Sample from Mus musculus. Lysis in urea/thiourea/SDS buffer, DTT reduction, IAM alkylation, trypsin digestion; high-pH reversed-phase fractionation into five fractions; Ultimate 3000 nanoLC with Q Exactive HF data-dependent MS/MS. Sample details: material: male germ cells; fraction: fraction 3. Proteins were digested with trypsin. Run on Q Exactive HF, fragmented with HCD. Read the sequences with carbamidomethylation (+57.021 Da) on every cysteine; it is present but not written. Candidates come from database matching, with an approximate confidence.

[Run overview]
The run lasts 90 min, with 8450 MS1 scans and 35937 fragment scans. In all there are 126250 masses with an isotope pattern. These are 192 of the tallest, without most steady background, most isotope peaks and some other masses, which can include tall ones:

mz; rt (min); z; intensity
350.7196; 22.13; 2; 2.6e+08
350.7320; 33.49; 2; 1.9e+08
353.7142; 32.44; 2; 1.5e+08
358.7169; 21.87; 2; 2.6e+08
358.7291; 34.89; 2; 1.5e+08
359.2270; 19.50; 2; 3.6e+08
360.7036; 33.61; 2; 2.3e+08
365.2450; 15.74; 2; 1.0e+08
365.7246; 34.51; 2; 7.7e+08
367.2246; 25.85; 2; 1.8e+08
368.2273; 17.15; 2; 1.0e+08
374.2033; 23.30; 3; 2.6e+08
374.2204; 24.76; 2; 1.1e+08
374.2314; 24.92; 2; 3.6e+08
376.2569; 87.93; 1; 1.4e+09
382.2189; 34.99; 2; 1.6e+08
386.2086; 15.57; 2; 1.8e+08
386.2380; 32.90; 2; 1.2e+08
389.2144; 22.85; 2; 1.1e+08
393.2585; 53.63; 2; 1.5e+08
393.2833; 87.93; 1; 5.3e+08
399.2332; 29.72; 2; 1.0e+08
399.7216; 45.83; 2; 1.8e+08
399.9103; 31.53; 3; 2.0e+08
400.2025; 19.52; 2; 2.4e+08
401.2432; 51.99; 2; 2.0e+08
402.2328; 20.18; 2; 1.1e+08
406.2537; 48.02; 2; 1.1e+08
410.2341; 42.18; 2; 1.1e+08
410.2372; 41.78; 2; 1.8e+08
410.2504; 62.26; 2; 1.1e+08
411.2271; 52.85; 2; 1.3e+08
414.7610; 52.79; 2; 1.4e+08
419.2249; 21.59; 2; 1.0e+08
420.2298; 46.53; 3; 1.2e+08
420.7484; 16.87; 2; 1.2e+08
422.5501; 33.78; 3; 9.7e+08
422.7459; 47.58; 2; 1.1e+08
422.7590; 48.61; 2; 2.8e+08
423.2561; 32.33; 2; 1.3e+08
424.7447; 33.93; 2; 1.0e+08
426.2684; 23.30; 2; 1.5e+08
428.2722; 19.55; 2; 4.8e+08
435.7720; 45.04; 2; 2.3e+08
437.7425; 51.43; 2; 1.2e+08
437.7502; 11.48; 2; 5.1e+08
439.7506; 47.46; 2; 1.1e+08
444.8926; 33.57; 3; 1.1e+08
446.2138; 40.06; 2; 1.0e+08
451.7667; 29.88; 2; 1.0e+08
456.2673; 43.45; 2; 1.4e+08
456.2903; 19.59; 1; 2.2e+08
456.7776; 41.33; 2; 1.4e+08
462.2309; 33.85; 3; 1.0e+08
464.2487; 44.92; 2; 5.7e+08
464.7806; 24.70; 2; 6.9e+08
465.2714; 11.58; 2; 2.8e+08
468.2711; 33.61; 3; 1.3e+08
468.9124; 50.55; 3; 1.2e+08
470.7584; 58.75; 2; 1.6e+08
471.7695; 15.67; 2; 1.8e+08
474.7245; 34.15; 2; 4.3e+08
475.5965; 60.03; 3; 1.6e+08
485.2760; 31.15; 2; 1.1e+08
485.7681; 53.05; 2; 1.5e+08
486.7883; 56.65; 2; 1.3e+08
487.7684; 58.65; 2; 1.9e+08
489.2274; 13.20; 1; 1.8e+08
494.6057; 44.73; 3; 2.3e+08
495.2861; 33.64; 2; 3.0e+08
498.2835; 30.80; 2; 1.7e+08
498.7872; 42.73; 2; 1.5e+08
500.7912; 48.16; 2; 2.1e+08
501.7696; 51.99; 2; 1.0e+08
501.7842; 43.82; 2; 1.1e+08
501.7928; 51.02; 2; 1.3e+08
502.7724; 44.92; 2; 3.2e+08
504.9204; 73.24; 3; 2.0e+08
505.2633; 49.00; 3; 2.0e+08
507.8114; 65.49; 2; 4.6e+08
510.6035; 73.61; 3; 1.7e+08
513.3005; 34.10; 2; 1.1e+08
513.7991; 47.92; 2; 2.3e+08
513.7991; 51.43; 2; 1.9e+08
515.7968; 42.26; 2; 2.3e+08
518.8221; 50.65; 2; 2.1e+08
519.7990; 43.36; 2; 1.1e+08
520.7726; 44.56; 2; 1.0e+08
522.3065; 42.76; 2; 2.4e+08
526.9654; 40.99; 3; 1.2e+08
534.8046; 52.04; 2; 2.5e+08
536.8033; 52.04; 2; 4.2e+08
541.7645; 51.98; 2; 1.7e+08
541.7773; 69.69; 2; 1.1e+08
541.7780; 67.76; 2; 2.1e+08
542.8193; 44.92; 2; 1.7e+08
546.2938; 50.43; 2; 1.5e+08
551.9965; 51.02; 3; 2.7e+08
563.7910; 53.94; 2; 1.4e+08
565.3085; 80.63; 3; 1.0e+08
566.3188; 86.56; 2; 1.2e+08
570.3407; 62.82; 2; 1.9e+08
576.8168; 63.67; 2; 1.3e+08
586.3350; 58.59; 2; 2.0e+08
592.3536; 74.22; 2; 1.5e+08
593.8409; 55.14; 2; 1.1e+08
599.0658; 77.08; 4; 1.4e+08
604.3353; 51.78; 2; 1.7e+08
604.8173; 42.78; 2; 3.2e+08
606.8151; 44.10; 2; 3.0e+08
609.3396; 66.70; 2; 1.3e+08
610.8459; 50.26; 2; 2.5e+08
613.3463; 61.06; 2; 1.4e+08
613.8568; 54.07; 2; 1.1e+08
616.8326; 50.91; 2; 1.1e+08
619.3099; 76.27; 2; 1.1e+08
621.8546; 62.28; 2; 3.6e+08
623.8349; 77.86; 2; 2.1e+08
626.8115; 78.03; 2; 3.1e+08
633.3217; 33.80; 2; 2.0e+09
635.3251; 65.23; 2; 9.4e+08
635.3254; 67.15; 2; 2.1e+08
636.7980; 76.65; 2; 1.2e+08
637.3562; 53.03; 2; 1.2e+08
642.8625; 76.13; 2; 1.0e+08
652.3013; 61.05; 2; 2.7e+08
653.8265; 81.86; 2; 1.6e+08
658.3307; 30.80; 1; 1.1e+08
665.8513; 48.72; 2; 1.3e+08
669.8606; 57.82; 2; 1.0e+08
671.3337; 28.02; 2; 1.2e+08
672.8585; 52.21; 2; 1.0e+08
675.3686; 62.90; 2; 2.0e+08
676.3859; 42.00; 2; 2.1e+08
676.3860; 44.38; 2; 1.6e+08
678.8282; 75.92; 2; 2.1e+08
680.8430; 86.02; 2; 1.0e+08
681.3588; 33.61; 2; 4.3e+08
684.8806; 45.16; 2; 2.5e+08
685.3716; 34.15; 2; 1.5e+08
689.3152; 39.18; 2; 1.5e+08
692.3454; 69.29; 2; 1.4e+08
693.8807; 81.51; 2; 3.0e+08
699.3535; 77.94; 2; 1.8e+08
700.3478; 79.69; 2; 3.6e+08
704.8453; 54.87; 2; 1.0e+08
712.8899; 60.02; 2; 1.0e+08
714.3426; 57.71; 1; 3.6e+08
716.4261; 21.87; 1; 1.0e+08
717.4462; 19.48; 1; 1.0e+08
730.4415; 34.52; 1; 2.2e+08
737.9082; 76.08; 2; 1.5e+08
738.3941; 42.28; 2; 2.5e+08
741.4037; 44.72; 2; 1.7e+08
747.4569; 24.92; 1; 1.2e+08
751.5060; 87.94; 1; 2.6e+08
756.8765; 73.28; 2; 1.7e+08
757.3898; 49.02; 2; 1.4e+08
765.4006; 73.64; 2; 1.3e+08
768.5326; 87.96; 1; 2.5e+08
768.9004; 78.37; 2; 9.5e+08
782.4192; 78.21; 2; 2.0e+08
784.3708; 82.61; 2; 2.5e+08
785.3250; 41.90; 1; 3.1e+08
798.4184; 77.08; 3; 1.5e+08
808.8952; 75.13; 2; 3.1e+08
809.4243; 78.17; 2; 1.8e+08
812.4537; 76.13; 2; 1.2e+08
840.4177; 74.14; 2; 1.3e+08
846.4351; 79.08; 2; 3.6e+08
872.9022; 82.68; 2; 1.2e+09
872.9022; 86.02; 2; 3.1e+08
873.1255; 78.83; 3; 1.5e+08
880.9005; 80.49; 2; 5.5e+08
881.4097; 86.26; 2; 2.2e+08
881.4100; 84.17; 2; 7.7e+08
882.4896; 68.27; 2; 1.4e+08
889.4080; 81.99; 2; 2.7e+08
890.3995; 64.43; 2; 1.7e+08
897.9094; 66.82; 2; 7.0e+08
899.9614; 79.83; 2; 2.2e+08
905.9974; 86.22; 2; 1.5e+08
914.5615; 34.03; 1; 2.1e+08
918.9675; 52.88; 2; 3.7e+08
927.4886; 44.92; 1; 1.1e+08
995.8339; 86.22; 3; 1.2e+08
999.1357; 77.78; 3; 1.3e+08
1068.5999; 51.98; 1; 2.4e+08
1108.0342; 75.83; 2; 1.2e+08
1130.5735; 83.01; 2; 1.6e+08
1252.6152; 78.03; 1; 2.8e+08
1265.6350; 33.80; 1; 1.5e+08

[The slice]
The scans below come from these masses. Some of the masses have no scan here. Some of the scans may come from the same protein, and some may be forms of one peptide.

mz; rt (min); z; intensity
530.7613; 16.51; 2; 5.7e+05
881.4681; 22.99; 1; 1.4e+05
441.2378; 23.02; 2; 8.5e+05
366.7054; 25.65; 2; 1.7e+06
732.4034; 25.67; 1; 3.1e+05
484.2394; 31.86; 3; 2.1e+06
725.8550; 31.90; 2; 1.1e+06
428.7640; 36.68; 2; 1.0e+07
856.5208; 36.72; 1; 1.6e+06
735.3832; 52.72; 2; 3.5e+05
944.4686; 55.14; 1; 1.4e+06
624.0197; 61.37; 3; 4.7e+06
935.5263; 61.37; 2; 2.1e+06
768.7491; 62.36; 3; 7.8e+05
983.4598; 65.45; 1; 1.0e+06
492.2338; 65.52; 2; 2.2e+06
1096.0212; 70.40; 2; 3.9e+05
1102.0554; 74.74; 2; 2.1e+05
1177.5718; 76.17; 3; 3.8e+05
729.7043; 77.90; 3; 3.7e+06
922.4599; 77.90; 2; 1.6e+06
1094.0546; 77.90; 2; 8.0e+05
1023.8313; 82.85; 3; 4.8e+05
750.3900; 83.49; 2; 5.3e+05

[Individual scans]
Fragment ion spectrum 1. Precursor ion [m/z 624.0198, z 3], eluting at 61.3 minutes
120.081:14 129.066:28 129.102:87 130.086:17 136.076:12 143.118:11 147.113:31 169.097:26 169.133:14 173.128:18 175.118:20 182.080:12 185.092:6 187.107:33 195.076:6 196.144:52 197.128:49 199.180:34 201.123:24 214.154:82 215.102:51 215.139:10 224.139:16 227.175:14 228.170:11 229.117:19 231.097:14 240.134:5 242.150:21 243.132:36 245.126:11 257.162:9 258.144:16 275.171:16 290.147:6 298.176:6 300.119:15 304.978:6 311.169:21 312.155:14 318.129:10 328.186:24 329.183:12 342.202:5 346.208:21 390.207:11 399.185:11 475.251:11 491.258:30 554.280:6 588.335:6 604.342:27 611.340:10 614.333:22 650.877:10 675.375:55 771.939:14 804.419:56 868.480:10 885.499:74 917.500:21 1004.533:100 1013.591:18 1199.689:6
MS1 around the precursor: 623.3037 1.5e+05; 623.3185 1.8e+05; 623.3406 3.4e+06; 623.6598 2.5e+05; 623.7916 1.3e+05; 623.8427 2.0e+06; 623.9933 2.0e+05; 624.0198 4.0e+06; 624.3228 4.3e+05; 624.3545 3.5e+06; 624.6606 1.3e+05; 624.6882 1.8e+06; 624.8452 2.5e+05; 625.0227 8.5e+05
Candidate: VDIIETSVKPSILEAQK [98%]
Assignments: 129.102 -> y1-H2O, 885.499 -> y8, 215.102 -> b2, 187.107 -> a2, 147.113 -> y1, 328.186 -> b3, 346.208 -> y3, 1013.591 -> y9, 130.086 -> y1-NH3, 258.144 -> y2-NH3, 275.171 -> y2, 300.119 -> internal-ETS-H2O, 771.939 -> y14^2+, 329.183 -> y3-NH3, 475.251 -> y4, 650.877 -> y12^2+, 868.480 -> y8-NH3, 611.340 -> internal-PSILEA, 318.129 -> internal-ETS, 257.162 -> y2-H2O, 1199.689 -> y11, 588.335 -> y5, 298.176 -> internal-PSI, 342.202 -> internal-DII

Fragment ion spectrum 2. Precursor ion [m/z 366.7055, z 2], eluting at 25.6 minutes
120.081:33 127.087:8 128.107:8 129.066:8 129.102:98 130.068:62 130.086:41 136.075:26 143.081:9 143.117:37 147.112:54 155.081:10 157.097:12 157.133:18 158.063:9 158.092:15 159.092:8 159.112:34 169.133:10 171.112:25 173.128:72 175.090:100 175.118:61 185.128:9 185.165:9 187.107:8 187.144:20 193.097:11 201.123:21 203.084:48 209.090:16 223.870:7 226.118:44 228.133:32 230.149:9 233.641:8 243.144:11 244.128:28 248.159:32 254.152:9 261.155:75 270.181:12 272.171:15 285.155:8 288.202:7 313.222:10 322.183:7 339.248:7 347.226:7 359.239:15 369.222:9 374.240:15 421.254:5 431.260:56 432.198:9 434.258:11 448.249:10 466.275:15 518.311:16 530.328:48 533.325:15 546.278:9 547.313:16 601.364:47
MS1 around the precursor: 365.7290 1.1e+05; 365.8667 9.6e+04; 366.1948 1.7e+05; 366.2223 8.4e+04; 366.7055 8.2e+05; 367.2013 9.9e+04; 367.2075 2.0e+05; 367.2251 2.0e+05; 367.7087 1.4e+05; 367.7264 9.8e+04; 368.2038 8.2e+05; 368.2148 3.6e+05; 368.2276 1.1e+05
Candidate: MAVGLNK [99%]
Assignments: 175.090 -> a2, 129.102 -> y1-H2O, 261.155 -> y2, 431.260 -> y4, 147.112 -> y1, 203.084 -> b2, 530.328 -> y5, 601.364 -> y6, 130.086 -> y1-NH3, 228.133 -> internal-AVG, 244.128 -> y2-NH3, 374.240 -> y3, 270.181 -> internal-VGL, 243.144 -> y2-H2O, 285.155 -> internal-GLN

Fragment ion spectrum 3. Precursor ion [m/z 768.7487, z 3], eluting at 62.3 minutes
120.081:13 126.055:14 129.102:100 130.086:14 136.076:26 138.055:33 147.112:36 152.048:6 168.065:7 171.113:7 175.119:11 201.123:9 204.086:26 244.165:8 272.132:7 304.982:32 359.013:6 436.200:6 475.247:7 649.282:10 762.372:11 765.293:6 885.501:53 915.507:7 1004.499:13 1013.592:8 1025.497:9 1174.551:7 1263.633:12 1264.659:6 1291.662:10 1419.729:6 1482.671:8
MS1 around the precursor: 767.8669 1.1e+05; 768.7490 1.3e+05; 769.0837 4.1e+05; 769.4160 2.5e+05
Relative to scan 1, the neutral mass is about 434.19 Da heavier. Shared peaks include that scan's y1, y4, y8 and y9. Shifted by that mass: scan 1's b2 to 649.282 (b5 here), b3 to 762.372 (b6 here).
Candidate: YDRVDIIETSVKPSILEAQK [90%]
Assignments: 129.102 -> y1-H2O, 885.501 -> y8, 147.112 -> y1, 136.076 -> imm(Y), 130.086 -> y1-NH3, 1004.499 -> b8, 762.372 -> b6, 1291.662 -> b11, 649.282 -> b5, 1013.592 -> y9, 915.507 -> b16^2+, 1174.551 -> b10-H2O, 475.247 -> y4, 1419.729 -> b12

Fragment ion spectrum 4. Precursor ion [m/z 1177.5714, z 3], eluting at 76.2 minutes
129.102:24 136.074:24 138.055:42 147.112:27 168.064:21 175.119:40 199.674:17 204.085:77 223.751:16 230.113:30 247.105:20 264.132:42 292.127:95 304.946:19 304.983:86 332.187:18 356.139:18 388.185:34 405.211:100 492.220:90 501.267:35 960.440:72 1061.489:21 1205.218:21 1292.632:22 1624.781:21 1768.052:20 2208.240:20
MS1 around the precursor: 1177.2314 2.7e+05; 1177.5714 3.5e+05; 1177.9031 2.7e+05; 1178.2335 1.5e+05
Candidate: QYLLTQAQPGPWEFHSGVLTSQTPEEICANK via the M+1 peak [90%]
Assignments: 405.211 -> b3, 292.127 -> b2, 492.220 -> y4, 960.440 -> y8, 264.132 -> a2, 501.267 -> b4-NH3, 388.185 -> b3-NH3, 230.113 -> internal-TQ, 147.112 -> y1, 129.102 -> y1-H2O, 136.074 -> imm(Y), 1061.489 -> y9, 332.187 -> y3

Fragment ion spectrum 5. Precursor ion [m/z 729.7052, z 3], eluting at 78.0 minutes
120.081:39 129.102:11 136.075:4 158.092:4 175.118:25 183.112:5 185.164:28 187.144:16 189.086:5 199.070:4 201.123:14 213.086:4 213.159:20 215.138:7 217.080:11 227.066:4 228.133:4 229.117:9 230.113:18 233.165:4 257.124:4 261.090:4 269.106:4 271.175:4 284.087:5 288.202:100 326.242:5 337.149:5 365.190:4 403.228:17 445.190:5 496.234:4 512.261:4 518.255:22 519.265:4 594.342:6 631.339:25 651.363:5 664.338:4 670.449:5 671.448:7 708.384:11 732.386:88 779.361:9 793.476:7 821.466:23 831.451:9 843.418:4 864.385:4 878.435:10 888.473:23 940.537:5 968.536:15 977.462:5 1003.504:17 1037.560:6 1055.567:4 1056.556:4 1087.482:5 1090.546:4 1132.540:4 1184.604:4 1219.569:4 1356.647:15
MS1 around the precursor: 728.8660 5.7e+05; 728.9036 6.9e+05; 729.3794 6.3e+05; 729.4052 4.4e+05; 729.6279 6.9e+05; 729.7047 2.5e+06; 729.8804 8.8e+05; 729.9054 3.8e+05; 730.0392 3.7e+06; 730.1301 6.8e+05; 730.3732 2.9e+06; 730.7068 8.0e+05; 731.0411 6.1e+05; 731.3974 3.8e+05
Candidate: VLIMHGGLFSEDGVTLDDIR [99%]
Assignments: 288.202 -> y2, 732.386 -> y6, 120.081 -> imm(F), 185.164 -> a2, 175.118 -> y1, 631.339 -> y5, 821.466 -> b8, 888.473 -> y8, 518.255 -> y4, 213.159 -> b2, 1003.504 -> y9, 403.228 -> y3, 187.144 -> internal-TL-CO, 1356.647 -> b13, 968.536 -> b9, 201.123 -> internal-VT, 217.080 -> internal-SE, 708.384 -> b7, 831.451 -> y7, 229.117 -> internal-LD, 215.138 -> internal-TL, 793.476 -> a8, 1037.560 -> b10-H2O, 594.342 -> b5, 326.242 -> b3, 189.086 -> internal-SE-CO, 445.190 -> internal-TLDD, 651.363 -> b6, 183.112 -> internal-VT-H2O, 940.537 -> a9, 271.175 -> y2-NH3, 1184.604 -> b11, 1219.569 -> y11, 199.070 -> internal-SE-H2O, 269.106 -> internal-MH, 365.190 -> internal-HGGL, 158.092 -> y1-NH3, 1132.540 -> y10, 1055.567 -> b10, 228.133 -> internal-GGL

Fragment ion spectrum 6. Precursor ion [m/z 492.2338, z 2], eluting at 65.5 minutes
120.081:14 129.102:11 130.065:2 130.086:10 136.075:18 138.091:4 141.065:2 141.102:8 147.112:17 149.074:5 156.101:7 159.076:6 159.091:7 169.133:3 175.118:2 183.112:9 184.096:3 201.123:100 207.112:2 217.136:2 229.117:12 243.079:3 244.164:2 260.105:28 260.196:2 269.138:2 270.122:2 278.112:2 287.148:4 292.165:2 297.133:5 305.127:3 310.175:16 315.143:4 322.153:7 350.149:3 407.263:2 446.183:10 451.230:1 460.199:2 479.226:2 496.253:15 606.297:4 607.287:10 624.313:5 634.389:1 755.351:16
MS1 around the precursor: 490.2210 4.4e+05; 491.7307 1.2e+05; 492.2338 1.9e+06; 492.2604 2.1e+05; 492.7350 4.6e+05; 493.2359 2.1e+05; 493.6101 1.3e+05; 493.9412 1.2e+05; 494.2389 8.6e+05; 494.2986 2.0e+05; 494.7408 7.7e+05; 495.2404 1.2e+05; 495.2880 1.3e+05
Candidate: DLMQWYK [99%]
Assignments: 201.123 -> a2, 260.105 -> internal-MQ, 136.075 -> imm(Y), 147.112 -> y1, 310.175 -> y2, 755.351 -> y5, 496.253 -> y3, 229.117 -> b2, 129.102 -> y1-H2O, 130.086 -> y1-NH3, 607.287 -> y4-NH3, 446.183 -> internal-MQW, 322.153 -> internal-WY-CO, 159.091 -> imm(W), 624.313 -> y4, 606.297 -> y4-H2O, 287.148 -> internal-QW-CO, 315.143 -> internal-QW, 350.149 -> internal-WY, 292.165 -> y2-H2O, 479.226 -> y3-NH3

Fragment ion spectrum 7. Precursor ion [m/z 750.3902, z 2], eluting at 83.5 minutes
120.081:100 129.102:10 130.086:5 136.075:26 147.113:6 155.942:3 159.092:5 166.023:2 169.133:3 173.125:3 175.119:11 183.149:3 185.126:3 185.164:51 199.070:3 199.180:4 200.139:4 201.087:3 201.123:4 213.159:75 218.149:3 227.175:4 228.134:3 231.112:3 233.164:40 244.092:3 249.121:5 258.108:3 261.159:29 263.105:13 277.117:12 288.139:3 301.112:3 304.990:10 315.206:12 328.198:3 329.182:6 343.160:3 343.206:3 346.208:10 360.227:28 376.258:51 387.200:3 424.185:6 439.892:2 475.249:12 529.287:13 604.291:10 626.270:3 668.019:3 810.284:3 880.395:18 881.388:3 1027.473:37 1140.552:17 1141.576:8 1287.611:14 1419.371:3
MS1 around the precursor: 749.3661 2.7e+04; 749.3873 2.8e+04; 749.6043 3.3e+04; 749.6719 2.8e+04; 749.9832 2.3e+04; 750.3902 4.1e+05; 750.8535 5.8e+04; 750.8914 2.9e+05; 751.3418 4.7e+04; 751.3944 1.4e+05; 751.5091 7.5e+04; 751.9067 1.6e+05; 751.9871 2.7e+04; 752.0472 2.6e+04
Candidate: VLFLFEFEEQAK [99%]
Assignments: 120.081 -> imm(F), 213.159 -> b2, 185.164 -> a2, 233.164 -> internal-LF-CO, 1027.473 -> y8, 261.159 -> internal-LF, 360.227 -> b3, 880.395 -> y7, 1140.552 -> y9, 1287.611 -> y10, 277.117 -> internal-FE, 475.249 -> y4, 604.291 -> y5, 129.102 -> y1-H2O, 346.208 -> y3, 147.113 -> y1, 424.185 -> internal-FEF, 329.182 -> y3-NH3, 130.086 -> y1-NH3, 249.121 -> internal-FE-CO, 201.123 -> y2-NH3, 200.139 -> y2-H2O, 328.198 -> y3-H2O, 258.108 -> internal-EQ, 218.149 -> y2

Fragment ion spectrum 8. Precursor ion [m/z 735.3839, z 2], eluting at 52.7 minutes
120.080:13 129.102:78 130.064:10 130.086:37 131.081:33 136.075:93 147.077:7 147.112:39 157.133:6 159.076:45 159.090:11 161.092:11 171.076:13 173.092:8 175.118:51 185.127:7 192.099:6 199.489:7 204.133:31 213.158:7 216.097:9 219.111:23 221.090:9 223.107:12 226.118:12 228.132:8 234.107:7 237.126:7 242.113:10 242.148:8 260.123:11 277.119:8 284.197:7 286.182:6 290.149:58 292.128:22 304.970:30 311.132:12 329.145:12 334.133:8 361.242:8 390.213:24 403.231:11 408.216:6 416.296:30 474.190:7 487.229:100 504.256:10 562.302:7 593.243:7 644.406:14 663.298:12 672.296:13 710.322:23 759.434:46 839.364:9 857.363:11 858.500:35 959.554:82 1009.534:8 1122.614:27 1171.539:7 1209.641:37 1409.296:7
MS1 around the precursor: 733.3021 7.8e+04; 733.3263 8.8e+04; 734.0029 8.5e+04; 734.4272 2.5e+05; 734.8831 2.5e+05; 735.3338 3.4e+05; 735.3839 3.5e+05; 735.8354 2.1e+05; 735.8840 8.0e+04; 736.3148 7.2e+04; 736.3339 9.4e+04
Candidate: SATSYTVDLDKLR via the M+1 peak [99%]
Assignments: 136.075 -> imm(Y), 959.554 -> y8, 175.118 -> y1, 759.434 -> y6, 159.076 -> b2, 1209.641 -> y10, 858.500 -> y7, 131.081 -> a2, 416.296 -> y3, 1122.614 -> y9, 644.406 -> y5, 329.145 -> b4-H2O, 260.123 -> b3, 242.113 -> b3-H2O, 173.092 -> internal-AT

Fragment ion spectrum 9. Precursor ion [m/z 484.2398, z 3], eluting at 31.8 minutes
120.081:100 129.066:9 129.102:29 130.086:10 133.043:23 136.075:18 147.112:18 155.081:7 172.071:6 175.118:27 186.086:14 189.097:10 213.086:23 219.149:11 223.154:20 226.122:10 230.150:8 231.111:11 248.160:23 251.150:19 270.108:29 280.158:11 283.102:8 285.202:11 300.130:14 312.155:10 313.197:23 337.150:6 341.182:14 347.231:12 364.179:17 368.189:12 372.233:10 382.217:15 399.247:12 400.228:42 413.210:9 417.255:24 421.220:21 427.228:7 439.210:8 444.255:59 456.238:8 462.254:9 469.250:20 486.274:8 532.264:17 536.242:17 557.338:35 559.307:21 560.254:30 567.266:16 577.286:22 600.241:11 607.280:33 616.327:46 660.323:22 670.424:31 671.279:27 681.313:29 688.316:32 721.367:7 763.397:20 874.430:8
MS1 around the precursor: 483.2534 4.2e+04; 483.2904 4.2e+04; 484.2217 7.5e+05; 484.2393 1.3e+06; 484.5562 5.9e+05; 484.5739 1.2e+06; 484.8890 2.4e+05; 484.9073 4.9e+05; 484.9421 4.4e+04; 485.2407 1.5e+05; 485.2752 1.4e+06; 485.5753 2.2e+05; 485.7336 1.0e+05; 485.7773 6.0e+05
Candidate: RGVSCQFGPDVTK [99%]
Assignments: 120.081 -> imm(F), 616.327 -> y6, 400.228 -> b4, 688.316 -> b6, 560.254 -> b5, 270.108 -> internal-GPD, 129.102 -> y1-H2O, 248.160 -> y2, 133.043 -> imm(C(cam)), 313.197 -> b3, 660.323 -> a6, 559.307 -> y5, 763.397 -> y7, 147.112 -> y1, 532.264 -> a5, 382.217 -> b4-H2O, 347.231 -> y3, 285.202 -> a3, 280.158 -> y5^2+, 372.233 -> a4, 130.086 -> y1-NH3, 312.155 -> internal-PDV, 462.254 -> y4, 874.430 -> y8-NH3, 230.150 -> y2-H2O

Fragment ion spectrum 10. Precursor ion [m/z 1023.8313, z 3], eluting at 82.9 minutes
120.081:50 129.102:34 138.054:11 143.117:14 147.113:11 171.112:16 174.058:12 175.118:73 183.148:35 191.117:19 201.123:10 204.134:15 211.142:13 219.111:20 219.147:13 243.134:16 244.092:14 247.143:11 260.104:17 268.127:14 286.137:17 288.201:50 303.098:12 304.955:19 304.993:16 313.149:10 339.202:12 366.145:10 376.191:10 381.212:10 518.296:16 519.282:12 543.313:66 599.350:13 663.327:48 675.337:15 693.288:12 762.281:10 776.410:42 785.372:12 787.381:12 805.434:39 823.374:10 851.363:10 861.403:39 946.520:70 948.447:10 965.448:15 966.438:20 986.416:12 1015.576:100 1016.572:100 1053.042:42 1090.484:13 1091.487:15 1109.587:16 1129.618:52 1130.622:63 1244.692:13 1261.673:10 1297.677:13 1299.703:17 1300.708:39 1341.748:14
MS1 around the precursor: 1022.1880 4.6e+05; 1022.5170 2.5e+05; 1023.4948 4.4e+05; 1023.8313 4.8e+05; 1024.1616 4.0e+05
Candidate: VFEMADSQDPTM[+15.9949]IGVAVDTVGILGSSVEGK via the M+1 peak [75%]; VFEM[+15.9949]ADSQDPTMIGVAVDTVGILGSSVEGK via the M+1 peak [15%]
Assignments under the best match: 946.520 -> y10, 1130.622 -> y12-NH3 iso1, 1129.618 -> y12-NH3, 120.081 -> imm(F), 663.327 -> y7, 776.410 -> y8, 129.102 -> y1-H2O, 286.137 -> internal-AVD, 204.134 -> y2, 219.147 -> a2, 519.282 -> y5, 693.288 -> b6, 247.143 -> b2, 147.113 -> y1, 1261.673 -> y13, 376.191 -> b3

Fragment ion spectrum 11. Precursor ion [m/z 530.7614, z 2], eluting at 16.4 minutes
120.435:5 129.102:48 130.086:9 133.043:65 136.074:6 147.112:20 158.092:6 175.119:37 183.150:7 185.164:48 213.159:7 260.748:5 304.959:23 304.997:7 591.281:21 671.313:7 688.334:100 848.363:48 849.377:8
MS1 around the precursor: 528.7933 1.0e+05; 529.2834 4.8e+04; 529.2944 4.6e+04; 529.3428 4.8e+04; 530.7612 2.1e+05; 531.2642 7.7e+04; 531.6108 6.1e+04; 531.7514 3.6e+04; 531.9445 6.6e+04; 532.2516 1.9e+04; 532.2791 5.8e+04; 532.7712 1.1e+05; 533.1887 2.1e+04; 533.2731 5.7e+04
Candidate: VLCPSNSQR [99%]
Assignments: 688.334 -> y6, 133.043 -> imm(C(cam)), 185.164 -> a2, 848.363 -> y7, 175.119 -> y1, 591.281 -> y5, 671.313 -> b6, 213.159 -> b2, 158.092 -> y1-NH3

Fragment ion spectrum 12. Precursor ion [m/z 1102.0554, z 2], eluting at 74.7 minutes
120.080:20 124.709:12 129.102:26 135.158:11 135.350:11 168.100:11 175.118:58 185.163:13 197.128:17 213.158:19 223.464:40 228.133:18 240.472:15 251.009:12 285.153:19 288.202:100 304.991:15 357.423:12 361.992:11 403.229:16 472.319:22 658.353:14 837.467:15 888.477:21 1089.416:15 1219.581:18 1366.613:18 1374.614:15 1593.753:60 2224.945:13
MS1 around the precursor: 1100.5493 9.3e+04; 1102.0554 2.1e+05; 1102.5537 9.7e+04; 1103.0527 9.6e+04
Relative to scan 5, this peptide measures about 16.00 Da heavier. Recurring here: that scan's b2, y1, y2, y3, y8 and y11. Moved by the same mass: scan 5's b8 to 837.467.
Candidate: VLIM[+15.9949]HGGLFSEDGVTLDDIR [90%]
Assignments: 288.202 -> y2, 1593.753 -> y15, 175.118 -> y1, 888.477 -> y8, 120.080 -> imm(F), 213.158 -> b2, 228.133 -> internal-GGL, 1219.581 -> y11, 403.229 -> y3, 837.467 -> b8, 185.163 -> a2

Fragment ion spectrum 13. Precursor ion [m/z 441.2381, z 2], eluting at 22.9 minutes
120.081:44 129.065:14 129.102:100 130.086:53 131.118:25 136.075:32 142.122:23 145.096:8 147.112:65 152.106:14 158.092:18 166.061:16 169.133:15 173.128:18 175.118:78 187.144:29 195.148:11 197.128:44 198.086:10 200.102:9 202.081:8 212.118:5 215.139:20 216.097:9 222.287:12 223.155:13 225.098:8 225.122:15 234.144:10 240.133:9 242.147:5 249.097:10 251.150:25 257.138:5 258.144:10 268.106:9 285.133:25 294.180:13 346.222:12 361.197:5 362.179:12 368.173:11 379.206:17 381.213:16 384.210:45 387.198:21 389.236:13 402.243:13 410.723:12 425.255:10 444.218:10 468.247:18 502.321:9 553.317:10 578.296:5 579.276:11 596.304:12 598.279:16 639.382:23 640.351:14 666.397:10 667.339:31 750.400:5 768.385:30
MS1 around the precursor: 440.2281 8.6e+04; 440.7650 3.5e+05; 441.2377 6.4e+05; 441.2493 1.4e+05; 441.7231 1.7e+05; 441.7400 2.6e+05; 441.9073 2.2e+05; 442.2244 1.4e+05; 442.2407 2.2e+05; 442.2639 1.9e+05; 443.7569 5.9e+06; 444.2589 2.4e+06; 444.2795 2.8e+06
Candidate: LTAQSSFK [99%]
Assignments: 129.102 -> y1-H2O, 147.112 -> y1, 130.086 -> y1-NH3, 197.128 -> b2-H2O, 120.081 -> imm(F), 667.339 -> y6, 768.385 -> y7, 187.144 -> a2, 215.139 -> b2, 468.247 -> y4, 381.213 -> y3, 294.180 -> y2, 596.304 -> y5, 579.276 -> y5-NH3, 578.296 -> y5-H2O

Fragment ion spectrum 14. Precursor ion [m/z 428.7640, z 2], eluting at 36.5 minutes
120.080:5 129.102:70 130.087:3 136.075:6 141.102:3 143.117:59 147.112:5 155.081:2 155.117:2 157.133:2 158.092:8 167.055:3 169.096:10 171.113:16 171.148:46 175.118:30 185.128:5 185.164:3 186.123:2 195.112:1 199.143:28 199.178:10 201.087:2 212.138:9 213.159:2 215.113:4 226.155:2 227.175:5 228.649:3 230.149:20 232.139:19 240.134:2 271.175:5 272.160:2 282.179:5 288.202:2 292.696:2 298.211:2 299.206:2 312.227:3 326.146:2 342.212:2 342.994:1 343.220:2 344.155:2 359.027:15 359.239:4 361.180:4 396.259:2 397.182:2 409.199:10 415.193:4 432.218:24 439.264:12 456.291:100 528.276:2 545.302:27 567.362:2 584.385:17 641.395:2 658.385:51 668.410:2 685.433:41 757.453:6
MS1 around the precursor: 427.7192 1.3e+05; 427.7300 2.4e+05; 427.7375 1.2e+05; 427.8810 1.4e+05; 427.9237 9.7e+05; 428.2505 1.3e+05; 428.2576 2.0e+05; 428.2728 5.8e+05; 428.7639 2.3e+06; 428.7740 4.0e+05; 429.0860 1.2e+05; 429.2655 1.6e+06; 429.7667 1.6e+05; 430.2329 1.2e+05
Candidate: VVLLAEGR [95%]
Assignments: 658.385 -> y6, 171.148 -> a2, 175.118 -> y1, 199.143 -> b2, 545.302 -> y5, 432.218 -> y4, 232.139 -> y2, 158.092 -> y1-NH3, 757.453 -> y7, 215.113 -> y2-NH3, 361.180 -> y3, 415.193 -> y4-NH3, 312.227 -> b3, 344.155 -> y3-NH3, 298.211 -> internal-LLA, 528.276 -> y5-NH3

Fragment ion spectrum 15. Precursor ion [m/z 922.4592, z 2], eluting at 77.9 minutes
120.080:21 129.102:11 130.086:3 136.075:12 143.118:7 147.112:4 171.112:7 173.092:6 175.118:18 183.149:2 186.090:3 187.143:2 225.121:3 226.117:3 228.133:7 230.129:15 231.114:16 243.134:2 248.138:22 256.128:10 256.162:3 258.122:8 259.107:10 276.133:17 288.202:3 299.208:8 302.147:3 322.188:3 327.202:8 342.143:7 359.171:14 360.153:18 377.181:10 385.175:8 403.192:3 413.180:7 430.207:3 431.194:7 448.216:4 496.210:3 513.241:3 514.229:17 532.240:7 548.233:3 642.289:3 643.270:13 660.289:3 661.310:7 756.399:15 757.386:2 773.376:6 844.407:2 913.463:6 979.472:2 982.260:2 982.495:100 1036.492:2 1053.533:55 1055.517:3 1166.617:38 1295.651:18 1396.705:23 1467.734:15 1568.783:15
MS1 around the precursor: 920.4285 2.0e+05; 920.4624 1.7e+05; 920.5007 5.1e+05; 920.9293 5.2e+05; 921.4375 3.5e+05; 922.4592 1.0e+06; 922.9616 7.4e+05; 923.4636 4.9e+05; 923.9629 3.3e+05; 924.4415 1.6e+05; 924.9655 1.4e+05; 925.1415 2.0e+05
Candidate: QFTATELAPESAYIFR [99%]
Assignments: 982.495 -> y8, 1053.533 -> y9, 1166.617 -> y10, 1396.705 -> y12, 248.138 -> a2, 120.080 -> imm(F), 175.118 -> y1, 360.153 -> b3-NH3, 1295.651 -> y11, 276.133 -> b2, 1568.783 -> y14, 756.399 -> y6, 1467.734 -> y13, 359.171 -> b3-H2O, 136.075 -> imm(Y), 259.107 -> b2-NH3, 377.181 -> b3, 258.122 -> b2-H2O, 532.240 -> b5-NH3, 431.194 -> b4-NH3, 173.092 -> internal-TA, 773.376 -> b7-H2O, 913.463 -> parent-H2O^2+, 448.216 -> b4, 660.289 -> b6-H2O, 430.207 -> b4-H2O, 225.121 -> internal-EL-H2O, 548.233 -> internal-PESAY, 322.188 -> y2, 243.134 -> internal-EL

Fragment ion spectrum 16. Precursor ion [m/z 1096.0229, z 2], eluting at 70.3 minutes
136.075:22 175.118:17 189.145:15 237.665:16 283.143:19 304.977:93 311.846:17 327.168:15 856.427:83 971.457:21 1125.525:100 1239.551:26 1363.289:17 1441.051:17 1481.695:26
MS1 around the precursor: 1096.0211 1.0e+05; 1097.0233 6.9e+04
Candidate: FYSQAIELNPGN[+0.9840]AIYYGNR [80%]; FYSQAIELNPGNAIYYGN[+0.9840]R [10%]
Assignments under the best match: 1125.525 -> y10, 856.427 -> y7, 1481.695 -> y13, 136.075 -> imm(Y), 971.457 -> y8, 283.143 -> a2, 175.118 -> y1

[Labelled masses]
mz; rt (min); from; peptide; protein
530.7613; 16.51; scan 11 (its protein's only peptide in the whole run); VLCPSNSQR; Aurka (rests on one peptide)
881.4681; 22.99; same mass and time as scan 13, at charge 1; LTAQSSFK; Sdk1
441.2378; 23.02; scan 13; LTAQSSFK; Sdk1
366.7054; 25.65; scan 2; MAVGLNK; Rpl36
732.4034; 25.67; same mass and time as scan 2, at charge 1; MAVGLNK; Rpl36
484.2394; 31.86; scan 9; RGVSCQFGPDVTK; Ppp5c
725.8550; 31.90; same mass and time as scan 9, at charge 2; RGVSCQFGPDVTK; Ppp5c
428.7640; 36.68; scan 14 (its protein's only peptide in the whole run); VVLLAEGR; Ahcyl1 (or a close relative) (rests on one peptide)
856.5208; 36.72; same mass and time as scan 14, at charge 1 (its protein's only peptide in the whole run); VVLLAEGR; Ahcyl1 (or a close relative) (rests on one peptide)
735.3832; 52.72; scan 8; SATSYTVDLDKLR via the M+1 peak; Sdk1
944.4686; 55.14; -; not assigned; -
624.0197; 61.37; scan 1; VDIIETSVKPSILEAQK; Elp1
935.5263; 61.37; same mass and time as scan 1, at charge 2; VDIIETSVKPSILEAQK; Elp1
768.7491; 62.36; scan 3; YDRVDIIETSVKPSILEAQK; Elp1
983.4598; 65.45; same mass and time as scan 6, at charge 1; DLMQWYK; Ppp5c
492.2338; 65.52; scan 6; DLMQWYK; Ppp5c
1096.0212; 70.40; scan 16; FYSQAIELNPGN[+0.9840]AIYYGNR (site uncertain); Ppp5c
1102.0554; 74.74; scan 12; VLIM[+15.9949]HGGLFSEDGVTLDDIR; Ppp5c
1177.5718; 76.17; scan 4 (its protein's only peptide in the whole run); QYLLTQAQPGPWEFHSGVLTSQTPEEICANK via the M+1 peak; Eral1 (rests on one peptide)
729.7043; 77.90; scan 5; VLIMHGGLFSEDGVTLDDIR; Ppp5c
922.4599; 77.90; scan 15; QFTATELAPESAYIFR; Sdk1
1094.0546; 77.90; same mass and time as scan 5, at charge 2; VLIMHGGLFSEDGVTLDDIR; Ppp5c
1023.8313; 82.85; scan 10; VFEMADSQDPTM[+15.9949]IGVAVDTVGILGSSVEGK via the M+1 peak (site uncertain); Psmd5
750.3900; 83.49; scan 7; VLFLFEFEEQAK; Elp1

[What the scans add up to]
- Scans 1, 3 and 7: 3 peptides of Elongator complex protein 1 (Elp1, Q7TT37). These scans cover residues 1100-1119 and 1243-1254 of its 1333 residues.
- Scans 5, 6, 9, 12 and 16: 4 peptides of Serine/threonine-protein phosphatase 5 (Ppp5c, Q60676). These scans cover residues 50-68, 193-199, 348-367 and 400-412 of its 499 residues.
- Scans 8, 13 and 15: 3 peptides of Protein sidekick-1 (Sdk1, Q3UH53). These scans cover residues 1418-1433, 1626-1633 and 1939-1951 of its 2193 residues.